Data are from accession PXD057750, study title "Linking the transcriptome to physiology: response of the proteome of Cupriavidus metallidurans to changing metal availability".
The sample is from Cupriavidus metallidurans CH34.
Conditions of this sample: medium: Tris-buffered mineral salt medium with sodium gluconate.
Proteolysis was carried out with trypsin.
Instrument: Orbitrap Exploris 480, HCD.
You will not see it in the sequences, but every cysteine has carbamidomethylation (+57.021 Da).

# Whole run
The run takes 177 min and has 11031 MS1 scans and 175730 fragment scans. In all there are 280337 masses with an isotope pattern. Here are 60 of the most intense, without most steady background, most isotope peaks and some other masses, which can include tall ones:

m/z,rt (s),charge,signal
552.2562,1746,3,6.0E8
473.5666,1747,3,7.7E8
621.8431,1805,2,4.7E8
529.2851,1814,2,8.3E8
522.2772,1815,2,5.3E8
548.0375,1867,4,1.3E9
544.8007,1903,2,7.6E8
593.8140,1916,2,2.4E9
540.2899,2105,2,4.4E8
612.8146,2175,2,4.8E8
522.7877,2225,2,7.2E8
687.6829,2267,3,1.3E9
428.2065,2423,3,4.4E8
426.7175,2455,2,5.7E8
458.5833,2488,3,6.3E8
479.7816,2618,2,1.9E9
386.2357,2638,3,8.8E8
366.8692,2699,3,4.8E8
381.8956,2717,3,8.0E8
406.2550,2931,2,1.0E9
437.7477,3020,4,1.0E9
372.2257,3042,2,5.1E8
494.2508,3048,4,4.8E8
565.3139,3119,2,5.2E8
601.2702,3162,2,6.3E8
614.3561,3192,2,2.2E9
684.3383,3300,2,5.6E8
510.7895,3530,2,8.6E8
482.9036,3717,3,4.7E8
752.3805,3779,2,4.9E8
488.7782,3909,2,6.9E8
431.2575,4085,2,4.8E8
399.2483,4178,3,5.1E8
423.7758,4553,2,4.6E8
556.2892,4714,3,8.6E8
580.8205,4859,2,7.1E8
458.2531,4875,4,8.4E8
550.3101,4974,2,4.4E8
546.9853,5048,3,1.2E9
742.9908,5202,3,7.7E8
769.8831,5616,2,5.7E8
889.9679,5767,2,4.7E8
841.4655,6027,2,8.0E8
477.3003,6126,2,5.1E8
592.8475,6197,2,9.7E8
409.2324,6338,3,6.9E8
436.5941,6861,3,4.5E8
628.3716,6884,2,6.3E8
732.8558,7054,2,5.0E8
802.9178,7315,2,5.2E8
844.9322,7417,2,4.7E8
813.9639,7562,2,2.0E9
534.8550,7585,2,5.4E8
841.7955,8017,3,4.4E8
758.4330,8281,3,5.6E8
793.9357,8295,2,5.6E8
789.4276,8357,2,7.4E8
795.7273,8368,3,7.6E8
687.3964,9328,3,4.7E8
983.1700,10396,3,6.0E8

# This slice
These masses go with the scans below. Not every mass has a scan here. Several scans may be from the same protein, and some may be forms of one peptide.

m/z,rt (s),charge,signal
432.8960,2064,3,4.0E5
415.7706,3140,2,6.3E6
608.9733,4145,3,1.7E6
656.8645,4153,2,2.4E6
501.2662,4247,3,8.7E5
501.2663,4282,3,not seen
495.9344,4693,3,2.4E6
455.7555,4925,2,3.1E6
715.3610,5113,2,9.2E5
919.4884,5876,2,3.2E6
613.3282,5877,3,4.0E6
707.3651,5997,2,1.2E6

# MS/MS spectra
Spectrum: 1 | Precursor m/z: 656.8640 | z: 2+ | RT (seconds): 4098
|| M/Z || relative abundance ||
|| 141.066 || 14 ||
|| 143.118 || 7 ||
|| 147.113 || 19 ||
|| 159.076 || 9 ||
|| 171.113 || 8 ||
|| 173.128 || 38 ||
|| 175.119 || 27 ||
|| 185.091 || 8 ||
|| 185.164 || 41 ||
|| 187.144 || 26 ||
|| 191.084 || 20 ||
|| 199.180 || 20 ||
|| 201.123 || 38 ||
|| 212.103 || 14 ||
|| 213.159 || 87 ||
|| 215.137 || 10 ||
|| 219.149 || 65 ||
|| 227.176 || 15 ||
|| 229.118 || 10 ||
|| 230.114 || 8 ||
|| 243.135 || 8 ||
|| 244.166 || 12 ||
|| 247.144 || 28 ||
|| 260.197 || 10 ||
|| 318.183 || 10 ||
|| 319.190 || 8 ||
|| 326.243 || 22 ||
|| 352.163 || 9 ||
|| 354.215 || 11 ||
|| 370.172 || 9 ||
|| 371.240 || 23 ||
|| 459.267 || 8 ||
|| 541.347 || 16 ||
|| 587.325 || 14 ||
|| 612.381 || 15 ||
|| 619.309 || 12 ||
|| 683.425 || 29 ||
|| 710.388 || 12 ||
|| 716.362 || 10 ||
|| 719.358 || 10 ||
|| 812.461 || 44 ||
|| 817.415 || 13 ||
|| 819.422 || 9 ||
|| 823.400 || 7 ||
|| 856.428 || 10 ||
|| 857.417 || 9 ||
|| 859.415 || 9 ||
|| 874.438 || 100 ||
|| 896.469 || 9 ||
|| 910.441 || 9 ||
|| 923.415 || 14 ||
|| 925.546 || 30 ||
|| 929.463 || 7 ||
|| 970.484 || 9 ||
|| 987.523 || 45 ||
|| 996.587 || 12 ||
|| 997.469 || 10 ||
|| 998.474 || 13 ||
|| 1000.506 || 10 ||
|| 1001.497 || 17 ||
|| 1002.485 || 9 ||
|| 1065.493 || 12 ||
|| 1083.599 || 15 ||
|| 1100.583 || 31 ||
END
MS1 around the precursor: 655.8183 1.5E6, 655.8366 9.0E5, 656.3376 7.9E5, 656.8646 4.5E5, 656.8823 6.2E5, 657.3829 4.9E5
Best hit: GTASAIEAAGIPVR [99%]
Protein: Carbamoyl phosphate synthase large chain (carB, Q1LLA4)
Assignments:
mz,ion
141.07,b(2)-18
159.08,b(2)
175.12,y(1)
212.10,b(3)-18
230.11,b(3)
354.22,y(3)-17
370.17,b(5)-18
371.24,y(3)
541.35,y(5)
612.38,y(6)
683.43,y(7)
812.46,y(8)
925.55,y(9)
996.59,y(10)

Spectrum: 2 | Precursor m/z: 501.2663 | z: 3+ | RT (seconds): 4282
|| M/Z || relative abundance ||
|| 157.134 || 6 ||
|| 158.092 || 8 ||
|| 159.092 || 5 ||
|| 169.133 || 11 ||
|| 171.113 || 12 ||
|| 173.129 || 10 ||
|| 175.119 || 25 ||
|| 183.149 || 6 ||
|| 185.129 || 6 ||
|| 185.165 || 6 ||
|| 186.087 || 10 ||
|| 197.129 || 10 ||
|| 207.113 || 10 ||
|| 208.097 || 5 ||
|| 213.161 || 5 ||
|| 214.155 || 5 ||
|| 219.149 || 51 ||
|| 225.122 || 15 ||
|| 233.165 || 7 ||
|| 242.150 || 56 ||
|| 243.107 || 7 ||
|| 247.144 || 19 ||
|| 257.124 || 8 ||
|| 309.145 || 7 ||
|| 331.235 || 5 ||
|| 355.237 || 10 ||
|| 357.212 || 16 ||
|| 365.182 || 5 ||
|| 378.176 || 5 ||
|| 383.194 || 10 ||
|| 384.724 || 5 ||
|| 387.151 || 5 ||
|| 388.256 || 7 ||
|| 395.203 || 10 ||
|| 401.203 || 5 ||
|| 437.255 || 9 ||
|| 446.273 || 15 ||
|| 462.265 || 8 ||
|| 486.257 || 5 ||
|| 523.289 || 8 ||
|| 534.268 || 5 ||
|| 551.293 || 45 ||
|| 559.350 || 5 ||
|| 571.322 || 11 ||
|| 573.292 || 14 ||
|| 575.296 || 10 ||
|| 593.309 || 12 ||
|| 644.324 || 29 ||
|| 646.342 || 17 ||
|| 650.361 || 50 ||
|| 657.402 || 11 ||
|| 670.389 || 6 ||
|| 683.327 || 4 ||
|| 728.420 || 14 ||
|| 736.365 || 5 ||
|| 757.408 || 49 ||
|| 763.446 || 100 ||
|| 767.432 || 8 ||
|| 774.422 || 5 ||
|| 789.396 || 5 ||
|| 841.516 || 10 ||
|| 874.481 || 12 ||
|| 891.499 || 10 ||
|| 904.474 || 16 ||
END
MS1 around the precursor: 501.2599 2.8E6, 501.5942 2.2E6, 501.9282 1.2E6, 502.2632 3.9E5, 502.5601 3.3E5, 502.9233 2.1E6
Best hit: M(+15.99)LHDLGYPIVATR [90%]
Protein: Carbamoyl phosphate synthase large chain (carB, Q1LLA4)
Assignments:
mz,ion
158.09,y(1)-17
175.12,y(1)
197.13,b(2)-64
446.27,y(4)
559.35,y(5)
683.33,b(6)

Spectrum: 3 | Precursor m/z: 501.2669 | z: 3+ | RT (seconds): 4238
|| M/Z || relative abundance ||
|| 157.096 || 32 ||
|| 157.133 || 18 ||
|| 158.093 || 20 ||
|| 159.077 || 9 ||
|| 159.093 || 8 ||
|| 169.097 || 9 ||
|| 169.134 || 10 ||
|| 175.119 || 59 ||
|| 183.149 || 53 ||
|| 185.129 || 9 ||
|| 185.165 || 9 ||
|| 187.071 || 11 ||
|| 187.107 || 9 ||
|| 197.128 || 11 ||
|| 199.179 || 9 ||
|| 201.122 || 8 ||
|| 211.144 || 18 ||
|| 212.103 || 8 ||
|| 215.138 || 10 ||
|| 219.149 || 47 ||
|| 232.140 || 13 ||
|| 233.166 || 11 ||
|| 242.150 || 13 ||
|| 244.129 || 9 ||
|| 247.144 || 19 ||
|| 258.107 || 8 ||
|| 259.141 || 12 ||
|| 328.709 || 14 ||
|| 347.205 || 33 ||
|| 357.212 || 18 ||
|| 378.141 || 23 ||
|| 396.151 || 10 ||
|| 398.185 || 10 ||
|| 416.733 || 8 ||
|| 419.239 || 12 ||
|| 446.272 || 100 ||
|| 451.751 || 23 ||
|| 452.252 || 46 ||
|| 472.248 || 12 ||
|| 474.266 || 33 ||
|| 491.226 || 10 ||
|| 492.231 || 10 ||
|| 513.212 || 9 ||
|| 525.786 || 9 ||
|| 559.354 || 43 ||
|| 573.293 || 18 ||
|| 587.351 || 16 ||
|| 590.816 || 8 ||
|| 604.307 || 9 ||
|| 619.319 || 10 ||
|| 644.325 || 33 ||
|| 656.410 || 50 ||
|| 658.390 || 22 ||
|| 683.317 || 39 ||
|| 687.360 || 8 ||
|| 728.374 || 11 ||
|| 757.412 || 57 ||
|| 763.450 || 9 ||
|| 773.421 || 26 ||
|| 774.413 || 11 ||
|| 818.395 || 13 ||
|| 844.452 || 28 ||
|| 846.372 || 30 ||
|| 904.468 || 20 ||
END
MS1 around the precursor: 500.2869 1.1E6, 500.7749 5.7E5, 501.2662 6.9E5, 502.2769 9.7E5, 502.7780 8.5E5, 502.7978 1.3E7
Same precursor as scan 2. Shared peaks include that scan's b(6), y(1), y(4) and y(5).
Best hit: M(+15.99)LHDLGYPIVATR [99%]
Protein: Carbamoyl phosphate synthase large chain (carB, Q1LLA4)
Assignments:
mz,ion
158.09,y(1)-17
175.12,y(1)
197.13,b(2)-64
259.14,y(2)-17
328.71,y(6)^2
347.21,y(3)
398.19,b(3)
446.27,y(4)
452.25,y(12)^3
513.21,b(4)
559.35,y(5)
619.32,b(6)-64
656.41,y(6)
683.32,b(6)

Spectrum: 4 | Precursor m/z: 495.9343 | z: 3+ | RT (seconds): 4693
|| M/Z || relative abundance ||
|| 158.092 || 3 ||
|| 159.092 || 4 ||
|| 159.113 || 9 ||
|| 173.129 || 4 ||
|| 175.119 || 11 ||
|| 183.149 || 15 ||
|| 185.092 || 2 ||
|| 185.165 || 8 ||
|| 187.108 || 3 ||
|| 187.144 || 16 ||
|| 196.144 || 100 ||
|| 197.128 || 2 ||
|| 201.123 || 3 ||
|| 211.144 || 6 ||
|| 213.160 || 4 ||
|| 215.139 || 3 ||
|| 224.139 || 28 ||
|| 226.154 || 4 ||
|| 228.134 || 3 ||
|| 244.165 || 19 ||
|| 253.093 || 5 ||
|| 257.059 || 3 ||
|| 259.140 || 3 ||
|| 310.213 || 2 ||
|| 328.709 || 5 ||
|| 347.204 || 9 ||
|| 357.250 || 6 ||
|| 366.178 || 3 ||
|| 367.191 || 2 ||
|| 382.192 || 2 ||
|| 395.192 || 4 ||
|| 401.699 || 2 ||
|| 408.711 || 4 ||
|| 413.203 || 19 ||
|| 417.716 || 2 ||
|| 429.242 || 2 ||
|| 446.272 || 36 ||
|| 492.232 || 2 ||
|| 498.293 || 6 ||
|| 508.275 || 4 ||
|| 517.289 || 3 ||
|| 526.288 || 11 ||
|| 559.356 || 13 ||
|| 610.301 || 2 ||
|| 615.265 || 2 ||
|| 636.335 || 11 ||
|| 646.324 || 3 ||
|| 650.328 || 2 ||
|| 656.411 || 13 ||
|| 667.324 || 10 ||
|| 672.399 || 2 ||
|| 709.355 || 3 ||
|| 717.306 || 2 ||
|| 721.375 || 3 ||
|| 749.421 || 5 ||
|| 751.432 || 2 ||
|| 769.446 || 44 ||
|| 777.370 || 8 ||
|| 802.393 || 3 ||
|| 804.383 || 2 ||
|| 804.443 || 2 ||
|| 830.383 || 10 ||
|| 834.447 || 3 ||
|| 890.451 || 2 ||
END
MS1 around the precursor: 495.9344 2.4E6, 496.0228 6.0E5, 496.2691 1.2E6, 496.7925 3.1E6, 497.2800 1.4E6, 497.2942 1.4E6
Relative to scan 2, this peptide measures about 16.00 Da lighter. The peaks in common include scan 2's y(1), y(4) and y(5). Shifted by that mass: scan 2's b(6) to 667.32.
Best hit: MLHDLGYPIVATR [99%]
Protein: Carbamoyl phosphate synthase large chain (carB, Q1LLA4)
Assignments:
mz,ion
158.09,y(1)-17
175.12,y(1)
259.14,y(2)-17
310.21,int PIV
328.71,y(6)^2
347.20,y(3)
366.18,int LHD
382.19,b(3)
429.24,y(4)-17
446.27,y(4)
559.36,y(5)
610.30,b(5)
656.41,y(6)
667.32,b(6)
802.39,a(7)
830.38,b(7)

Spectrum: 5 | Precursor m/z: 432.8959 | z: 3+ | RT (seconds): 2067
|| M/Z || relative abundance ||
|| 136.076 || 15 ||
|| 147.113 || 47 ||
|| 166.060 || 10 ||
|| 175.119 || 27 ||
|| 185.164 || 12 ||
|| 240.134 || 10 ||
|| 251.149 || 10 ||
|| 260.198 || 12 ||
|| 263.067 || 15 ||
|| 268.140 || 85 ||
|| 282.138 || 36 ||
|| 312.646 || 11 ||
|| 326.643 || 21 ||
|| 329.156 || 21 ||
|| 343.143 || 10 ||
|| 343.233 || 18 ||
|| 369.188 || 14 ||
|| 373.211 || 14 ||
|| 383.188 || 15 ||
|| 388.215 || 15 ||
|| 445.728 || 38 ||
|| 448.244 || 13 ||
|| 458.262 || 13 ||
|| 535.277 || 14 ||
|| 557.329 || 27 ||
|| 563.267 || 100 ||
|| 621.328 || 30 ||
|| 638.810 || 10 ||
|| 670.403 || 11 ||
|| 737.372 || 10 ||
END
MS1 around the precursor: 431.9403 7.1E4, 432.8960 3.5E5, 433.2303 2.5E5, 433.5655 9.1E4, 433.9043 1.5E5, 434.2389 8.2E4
Best hit: DGRPHIVDM(+15.99)IK [99%]
Protein: Carbamoyl phosphate synthase large chain (carB, Q1LLA4)
Assignments:
mz,ion
147.11,y(1)
251.15,int HI
260.20,y(2)
282.14,b(5)^2
329.16,b(3)
343.23,y(3)-64
388.22,b(7)^2
445.73,b(8)^2
448.24,int GRPH
458.26,y(4)-64
535.28,a(5)
557.33,y(5)-64
563.27,b(5)
621.33,y(5)

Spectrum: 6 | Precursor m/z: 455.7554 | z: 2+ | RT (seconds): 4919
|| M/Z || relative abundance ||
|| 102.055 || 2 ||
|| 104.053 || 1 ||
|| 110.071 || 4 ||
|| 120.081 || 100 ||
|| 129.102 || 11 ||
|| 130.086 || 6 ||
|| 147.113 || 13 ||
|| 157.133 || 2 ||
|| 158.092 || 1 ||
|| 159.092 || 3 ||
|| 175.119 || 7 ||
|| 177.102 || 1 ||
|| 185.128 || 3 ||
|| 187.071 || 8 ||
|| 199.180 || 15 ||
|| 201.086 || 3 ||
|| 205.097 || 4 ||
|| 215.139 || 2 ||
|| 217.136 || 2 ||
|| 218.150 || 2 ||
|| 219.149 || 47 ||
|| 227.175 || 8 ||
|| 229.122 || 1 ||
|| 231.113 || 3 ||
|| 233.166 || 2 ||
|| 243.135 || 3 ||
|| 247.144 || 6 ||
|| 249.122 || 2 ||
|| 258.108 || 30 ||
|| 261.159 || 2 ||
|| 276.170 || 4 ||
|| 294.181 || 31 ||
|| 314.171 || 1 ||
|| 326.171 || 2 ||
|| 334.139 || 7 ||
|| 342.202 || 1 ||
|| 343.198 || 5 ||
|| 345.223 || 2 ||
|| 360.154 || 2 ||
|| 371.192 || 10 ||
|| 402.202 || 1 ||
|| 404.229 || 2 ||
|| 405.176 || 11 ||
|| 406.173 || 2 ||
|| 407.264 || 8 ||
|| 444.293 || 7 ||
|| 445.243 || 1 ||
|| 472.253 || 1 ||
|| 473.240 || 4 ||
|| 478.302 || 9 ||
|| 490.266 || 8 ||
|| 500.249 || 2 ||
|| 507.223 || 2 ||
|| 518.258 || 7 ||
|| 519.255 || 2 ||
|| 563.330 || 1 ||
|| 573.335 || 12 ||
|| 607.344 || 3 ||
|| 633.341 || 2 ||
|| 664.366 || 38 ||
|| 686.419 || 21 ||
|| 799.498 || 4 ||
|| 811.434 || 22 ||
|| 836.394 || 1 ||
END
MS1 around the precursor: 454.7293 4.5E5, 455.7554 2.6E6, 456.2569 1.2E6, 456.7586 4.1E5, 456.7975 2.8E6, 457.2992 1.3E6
Best hit: VFGEALFK [99%]
Protein: Carbamoyl phosphate synthase large chain (carB, Q1LLA4)
Assignments:
mz,ion
102.06,imm. E
120.08,imm. F
129.10,y(1)-18
130.09,y(1)-17
147.11,y(1)
157.13,int AL-28
177.10,int FG-28
185.13,int AL
187.07,int GE
201.09,int EA
205.10,int FG
219.15,a(2)
233.17,int LF-28
247.14,b(2)
258.11,int GEA
261.16,int LF
276.17,a(3)
294.18,y(2)
314.17,int EAL
334.14,int FGE
371.19,int GEAL
405.18,int FGEA
407.26,y(3)
478.30,y(4)
607.34,y(5)
664.37,y(6)
811.43,y(7)

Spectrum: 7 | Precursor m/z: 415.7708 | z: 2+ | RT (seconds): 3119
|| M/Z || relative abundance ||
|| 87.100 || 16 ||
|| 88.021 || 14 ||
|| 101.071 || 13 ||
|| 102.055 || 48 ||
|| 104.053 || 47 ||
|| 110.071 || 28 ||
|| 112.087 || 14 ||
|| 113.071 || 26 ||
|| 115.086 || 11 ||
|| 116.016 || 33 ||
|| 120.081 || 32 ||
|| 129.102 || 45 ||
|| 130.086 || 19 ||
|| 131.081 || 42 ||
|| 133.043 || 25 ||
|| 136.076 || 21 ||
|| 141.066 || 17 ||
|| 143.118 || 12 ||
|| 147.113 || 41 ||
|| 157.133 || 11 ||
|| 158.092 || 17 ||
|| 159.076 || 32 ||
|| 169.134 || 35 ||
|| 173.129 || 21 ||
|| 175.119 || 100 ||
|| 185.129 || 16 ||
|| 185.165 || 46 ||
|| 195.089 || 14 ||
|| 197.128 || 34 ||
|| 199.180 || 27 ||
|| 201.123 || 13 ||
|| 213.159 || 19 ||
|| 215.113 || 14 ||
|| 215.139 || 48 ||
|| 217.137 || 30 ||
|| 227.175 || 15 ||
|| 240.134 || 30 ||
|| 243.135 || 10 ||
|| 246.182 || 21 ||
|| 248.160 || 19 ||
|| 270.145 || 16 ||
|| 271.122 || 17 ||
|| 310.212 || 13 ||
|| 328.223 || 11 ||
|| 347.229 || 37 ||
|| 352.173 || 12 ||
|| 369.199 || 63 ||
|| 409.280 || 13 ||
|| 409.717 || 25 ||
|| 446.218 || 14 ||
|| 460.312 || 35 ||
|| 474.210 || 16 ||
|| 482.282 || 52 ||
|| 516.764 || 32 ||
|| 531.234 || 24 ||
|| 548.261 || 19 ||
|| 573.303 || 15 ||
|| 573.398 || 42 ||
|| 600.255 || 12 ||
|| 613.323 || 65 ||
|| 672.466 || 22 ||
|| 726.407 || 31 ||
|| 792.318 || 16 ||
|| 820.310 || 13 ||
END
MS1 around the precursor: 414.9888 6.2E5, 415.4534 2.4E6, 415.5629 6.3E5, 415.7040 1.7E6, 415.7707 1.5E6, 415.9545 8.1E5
Best hit: GTVLITVK [99%]
Protein: Carbamoyl phosphate synthase large chain (carB, Q1LLA4)
Assignments:
mz,ion
129.10,y(1)-18
130.09,y(1)-17
131.08,a(2)
141.07,b(2)-18
147.11,y(1)
159.08,b(2)
240.13,b(3)-18
246.18,y(2)
328.22,y(6)-17^2
347.23,y(3)
460.31,y(4)
573.40,y(5)
672.47,y(6)
Likely also present: MRGEGCEIIMIGHR/4 at m/z 415.45, with y(1) 175.12, y(3) 369.20, b(4) 474.21, y(4) 482.28, b(5) 531.23, y(5) 613.32, y(6) 726.41, b(7) 820.31

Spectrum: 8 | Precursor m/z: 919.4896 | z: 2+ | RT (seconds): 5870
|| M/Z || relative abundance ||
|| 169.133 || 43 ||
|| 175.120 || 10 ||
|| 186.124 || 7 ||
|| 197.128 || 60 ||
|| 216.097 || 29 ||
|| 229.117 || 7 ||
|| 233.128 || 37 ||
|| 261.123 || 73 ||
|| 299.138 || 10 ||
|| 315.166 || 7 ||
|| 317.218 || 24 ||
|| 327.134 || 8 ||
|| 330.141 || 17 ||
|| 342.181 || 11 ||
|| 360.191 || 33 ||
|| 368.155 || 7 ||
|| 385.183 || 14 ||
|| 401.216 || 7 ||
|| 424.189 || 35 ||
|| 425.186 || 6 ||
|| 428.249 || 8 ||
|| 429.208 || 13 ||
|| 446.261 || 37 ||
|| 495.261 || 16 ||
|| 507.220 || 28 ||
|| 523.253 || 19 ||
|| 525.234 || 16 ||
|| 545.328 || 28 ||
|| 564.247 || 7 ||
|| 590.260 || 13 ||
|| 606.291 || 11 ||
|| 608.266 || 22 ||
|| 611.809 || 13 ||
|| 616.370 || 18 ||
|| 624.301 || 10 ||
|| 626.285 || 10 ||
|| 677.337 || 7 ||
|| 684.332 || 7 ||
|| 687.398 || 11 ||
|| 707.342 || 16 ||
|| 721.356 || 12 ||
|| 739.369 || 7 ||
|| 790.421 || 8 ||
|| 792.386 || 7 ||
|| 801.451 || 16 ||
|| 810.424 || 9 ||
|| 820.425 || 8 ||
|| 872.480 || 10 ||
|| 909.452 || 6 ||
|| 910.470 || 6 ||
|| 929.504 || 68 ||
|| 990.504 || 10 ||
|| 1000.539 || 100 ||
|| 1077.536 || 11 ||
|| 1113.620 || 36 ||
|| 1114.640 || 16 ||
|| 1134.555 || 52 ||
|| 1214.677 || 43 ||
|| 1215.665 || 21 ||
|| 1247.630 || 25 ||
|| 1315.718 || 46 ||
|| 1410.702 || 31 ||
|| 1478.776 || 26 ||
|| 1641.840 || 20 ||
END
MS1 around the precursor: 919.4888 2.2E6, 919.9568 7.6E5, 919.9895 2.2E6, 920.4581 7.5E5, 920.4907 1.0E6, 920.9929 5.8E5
Best hit: VPYYTTIAGANAAVEGLK [99%]
Protein: Carbamoyl phosphate synthase large chain (carB, Q1LLA4)
Assignments:
mz,ion
169.13,a(2)
197.13,b(2)
229.12,int VE
233.13,int PY-28
261.12,int PY
299.14,int YY-28
317.22,y(3)
327.13,int YY
342.18,b(3)-18
360.19,b(3)
424.19,int PYY
428.25,y(4)-18
446.26,y(4)
495.26,a(4)
523.25,b(4)
525.23,int PYYT
545.33,y(5)
606.29,b(5)-18
616.37,y(6)
624.30,b(5)
626.29,int PYYTT
687.40,y(7)
707.34,b(6)-18
739.37,int PYYTTI
801.45,y(8)
820.43,b(7)-18
872.48,y(9)
910.47,precursor-18^2
929.50,y(10)
1000.54,y(11)
1113.62,y(12)
1134.56,b(11)-17
1214.68,y(13)
1315.72,y(14)
1478.78,y(15)
1641.84,y(16)
Likely also present: NTNVYLGSAELAAICSR/2 at m/z 919.96, with y(1) 175.12, b(2) 216.10, b(3) 330.14, b(4) 429.21, y(6) 677.34, y(7) 790.42, y(9) 990.50, y(10) 1077.54, y(12) 1247.63, y(13) 1410.70

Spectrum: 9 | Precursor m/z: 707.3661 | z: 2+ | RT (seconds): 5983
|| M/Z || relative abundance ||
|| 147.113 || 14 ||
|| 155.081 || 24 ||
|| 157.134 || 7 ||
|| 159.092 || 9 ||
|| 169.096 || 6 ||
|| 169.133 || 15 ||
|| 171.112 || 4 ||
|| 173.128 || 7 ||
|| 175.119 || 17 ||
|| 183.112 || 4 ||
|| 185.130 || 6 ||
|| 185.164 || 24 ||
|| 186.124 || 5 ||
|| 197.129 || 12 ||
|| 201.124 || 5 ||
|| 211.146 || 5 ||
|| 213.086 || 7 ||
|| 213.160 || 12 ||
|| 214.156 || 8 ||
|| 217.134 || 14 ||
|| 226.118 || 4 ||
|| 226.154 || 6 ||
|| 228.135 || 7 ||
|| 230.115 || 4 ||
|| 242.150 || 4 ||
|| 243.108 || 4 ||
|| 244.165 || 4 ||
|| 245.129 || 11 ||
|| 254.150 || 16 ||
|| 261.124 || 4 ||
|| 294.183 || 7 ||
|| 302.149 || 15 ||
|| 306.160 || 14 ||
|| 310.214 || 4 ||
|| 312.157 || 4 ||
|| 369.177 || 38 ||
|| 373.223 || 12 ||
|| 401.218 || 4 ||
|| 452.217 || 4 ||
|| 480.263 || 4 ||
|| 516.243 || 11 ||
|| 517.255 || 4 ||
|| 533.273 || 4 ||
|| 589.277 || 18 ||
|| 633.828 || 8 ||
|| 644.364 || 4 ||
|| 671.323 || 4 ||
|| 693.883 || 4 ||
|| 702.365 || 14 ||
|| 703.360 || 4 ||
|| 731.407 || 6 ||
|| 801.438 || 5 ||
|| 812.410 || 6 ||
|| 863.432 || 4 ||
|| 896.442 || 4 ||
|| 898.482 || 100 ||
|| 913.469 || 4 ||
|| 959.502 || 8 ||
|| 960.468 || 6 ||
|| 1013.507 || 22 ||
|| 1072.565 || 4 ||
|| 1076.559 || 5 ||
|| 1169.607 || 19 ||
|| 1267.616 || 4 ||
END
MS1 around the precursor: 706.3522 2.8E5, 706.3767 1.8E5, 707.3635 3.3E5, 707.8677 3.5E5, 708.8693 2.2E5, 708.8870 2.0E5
Best hit: FPGVDPVLGPEMR [99%]
Protein: Carbamoyl phosphate synthase large chain (carB, Q1LLA4)
Assignments:
mz,ion
155.08,int PG
169.13,int PV-28
171.11,int LG
175.12,y(1)
185.16,int VL-28
197.13,int PV
213.09,int DP
213.16,int VL
217.13,a(2)
245.13,b(2)
254.15,int PGV
302.15,b(3)
306.16,y(2)
310.21,int PVL
312.16,int VDP
369.18,int PGVD
373.22,a(4)
401.22,b(4)
516.24,b(5)
589.28,y(5)
633.83,y(12)^2
702.37,y(6)
801.44,y(7)
898.48,y(8)
1013.51,y(9)
1169.61,y(11)

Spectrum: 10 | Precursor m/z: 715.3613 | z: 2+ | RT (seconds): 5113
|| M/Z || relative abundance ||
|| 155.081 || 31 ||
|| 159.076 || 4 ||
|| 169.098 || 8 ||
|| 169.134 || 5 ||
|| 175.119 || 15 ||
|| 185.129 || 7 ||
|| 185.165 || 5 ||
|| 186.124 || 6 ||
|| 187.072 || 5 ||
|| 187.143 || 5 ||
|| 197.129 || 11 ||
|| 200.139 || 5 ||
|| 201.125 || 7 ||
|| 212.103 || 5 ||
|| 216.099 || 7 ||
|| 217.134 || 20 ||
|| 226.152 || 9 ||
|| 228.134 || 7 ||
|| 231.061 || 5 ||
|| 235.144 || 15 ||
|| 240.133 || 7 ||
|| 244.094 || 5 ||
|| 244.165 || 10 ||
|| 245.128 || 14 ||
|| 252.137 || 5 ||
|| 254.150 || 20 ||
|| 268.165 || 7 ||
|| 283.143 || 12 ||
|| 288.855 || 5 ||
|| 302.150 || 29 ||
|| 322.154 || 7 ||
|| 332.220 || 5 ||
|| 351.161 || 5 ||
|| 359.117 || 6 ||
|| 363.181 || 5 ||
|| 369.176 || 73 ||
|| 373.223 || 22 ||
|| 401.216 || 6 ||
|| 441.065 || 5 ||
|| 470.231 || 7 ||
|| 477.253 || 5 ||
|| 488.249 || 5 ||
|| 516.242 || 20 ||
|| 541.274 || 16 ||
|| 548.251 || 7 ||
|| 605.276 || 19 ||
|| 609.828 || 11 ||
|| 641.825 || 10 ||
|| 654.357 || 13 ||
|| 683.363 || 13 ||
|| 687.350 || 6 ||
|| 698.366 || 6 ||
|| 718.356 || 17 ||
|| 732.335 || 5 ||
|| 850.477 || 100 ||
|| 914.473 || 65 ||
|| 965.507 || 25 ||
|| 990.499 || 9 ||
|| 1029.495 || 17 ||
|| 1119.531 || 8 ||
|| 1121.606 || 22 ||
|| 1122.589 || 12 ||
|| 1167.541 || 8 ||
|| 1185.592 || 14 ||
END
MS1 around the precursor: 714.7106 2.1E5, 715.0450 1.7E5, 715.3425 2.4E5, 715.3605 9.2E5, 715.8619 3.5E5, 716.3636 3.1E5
Against scan 9, the neutral mass is about 15.99 Da heavier. Recurring here: that scan's b(2), b(3), b(4), b(5) and y(1). Moved by the same mass: scan 9's y(2) to 322.15, y(5) to 605.28, y(6) to 718.36, y(8) to 914.47, y(9) to 1029.50.
Best hit: FPGVDPVLGPEM(+15.99)R [99%]
Protein: Carbamoyl phosphate synthase large chain (carB, Q1LLA4)
Assignments:
mz,ion
175.12,y(1)
217.13,a(2)
245.13,b(2)
254.15,int PGV
268.17,int LGP
302.15,b(3)
322.15,y(2)
351.16,y(6)-17^2
369.18,int PGVD
373.22,a(4)
401.22,b(4)
488.25,a(5)
516.24,b(5)
541.27,y(5)-64
548.25,y(4)
605.28,y(5)
609.83,y(12)-64^2
641.83,y(12)^2
654.36,y(6)-64
683.36,precursor-64^2
718.36,y(6)
850.48,y(8)-64
914.47,y(8)
965.51,y(9)-64
1029.50,y(9)
1185.59,y(11)

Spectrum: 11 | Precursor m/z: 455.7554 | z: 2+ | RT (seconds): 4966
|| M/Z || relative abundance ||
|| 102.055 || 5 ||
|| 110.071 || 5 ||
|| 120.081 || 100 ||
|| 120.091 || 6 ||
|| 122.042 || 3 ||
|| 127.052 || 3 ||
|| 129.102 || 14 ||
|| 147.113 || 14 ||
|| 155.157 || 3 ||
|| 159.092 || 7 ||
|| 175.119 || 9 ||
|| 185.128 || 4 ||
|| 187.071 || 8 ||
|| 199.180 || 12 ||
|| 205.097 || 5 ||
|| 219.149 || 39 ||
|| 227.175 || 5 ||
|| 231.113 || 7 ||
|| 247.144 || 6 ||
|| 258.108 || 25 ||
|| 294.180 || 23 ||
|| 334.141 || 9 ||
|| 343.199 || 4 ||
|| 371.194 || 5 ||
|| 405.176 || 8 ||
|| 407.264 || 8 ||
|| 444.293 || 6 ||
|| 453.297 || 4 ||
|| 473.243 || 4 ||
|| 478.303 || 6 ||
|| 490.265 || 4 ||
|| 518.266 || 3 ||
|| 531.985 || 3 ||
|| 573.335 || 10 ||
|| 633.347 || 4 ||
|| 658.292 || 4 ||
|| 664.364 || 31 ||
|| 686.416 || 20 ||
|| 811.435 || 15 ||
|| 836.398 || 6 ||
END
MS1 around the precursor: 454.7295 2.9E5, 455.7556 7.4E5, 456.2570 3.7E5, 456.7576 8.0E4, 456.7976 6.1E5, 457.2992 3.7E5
Same precursor as scan 6. The peaks in common include that scan's b(2), y(1), y(2), y(3), y(4), y(6) and y(7).
Best hit: VFGEALFK [99%]
Protein: Carbamoyl phosphate synthase large chain (carB, Q1LLA4)
Assignments:
mz,ion
102.06,imm. E
120.08,imm. F
129.10,y(1)-18
147.11,y(1)
185.13,int AL
187.07,int GE
205.10,int FG
219.15,a(2)
247.14,b(2)
258.11,int GEA
294.18,y(2)
334.14,int FGE
371.19,int GEAL
405.18,int FGEA
407.26,y(3)
478.30,y(4)
664.36,y(6)
811.44,y(7)

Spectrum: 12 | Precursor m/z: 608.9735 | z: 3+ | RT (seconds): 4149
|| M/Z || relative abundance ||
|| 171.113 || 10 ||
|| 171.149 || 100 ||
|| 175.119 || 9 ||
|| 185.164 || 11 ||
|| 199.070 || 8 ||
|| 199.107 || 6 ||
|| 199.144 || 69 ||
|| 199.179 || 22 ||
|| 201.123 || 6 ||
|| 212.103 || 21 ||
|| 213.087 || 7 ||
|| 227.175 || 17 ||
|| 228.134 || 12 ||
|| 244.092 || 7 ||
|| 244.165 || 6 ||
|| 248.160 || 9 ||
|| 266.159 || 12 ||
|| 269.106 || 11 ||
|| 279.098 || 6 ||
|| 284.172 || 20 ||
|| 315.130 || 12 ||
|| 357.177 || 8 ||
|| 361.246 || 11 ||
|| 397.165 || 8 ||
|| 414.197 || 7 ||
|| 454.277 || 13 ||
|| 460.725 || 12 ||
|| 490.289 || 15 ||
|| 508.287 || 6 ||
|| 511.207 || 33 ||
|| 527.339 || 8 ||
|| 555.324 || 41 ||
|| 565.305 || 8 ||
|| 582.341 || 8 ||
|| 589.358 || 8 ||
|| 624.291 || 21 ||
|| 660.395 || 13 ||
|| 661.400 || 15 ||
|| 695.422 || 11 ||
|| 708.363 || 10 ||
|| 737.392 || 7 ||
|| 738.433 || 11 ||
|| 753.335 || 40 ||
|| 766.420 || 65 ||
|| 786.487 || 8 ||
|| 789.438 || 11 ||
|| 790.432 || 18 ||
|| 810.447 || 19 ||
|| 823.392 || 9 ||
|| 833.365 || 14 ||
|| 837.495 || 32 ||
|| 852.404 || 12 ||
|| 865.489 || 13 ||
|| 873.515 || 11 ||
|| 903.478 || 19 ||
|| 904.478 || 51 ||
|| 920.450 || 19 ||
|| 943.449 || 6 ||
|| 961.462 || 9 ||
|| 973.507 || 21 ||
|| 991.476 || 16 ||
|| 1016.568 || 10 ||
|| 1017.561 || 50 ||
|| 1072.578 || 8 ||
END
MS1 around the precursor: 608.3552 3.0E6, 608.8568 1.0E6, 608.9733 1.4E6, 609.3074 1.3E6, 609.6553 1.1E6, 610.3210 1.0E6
Best hit: HMQNLEVYDLQGLHK [99%]
Protein: Carbamoyl phosphate synthase large chain (carB, Q1LLA4)
Assignments:
mz,ion
266.16,y(2)-18
269.11,b(2)
284.17,y(2)
357.18,int NLE
397.17,b(3)
414.20,int DLQG
454.28,y(4)
511.21,b(4)
565.31,y(5)-17
582.34,y(5)
624.29,b(5)
695.42,y(6)
753.34,b(6)
810.45,y(7)
852.40,b(7)
973.51,y(8)
1072.58,y(9)
Likely also present: VVINEAVELTK/2 at m/z 607.85, with b(2) 199.14, y(2) 248.16, y(3) 361.25, y(4) 490.29, y(5) 589.36, y(6) 660.40, y(7) 789.44, y(8) 903.48, y(9) 1016.57

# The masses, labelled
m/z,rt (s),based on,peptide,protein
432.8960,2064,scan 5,DGRPHIVDM(+15.99)IK,carB
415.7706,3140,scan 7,GTVLITVK,carB
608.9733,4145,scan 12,HMQNLEVYDLQGLHK,carB
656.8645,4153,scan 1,GTASAIEAAGIPVR,carB
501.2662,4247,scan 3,M(+15.99)LHDLGYPIVATR,carB
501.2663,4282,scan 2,M(+15.99)LHDLGYPIVATR,carB
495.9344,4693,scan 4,MLHDLGYPIVATR,carB
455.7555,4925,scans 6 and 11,VFGEALFK,carB
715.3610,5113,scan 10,FPGVDPVLGPEM(+15.99)R,carB
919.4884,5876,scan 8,VPYYTTIAGANAAVEGLK,carB
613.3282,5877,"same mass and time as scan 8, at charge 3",VPYYTTIAGANAAVEGLK,carB
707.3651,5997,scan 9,FPGVDPVLGPEMR,carB

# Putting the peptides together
- Scans 1, 2, 3, 4, 5, 6, 7, 8, 9, 10, 11 and 12: 8 peptides of Carbamoyl phosphate synthase large chain (carB, Q1LLA4). These scans cover residues 908-920, 931-938, 951-958, 971-997, 1004-1014 and 1047-1079 of its 1082 residues.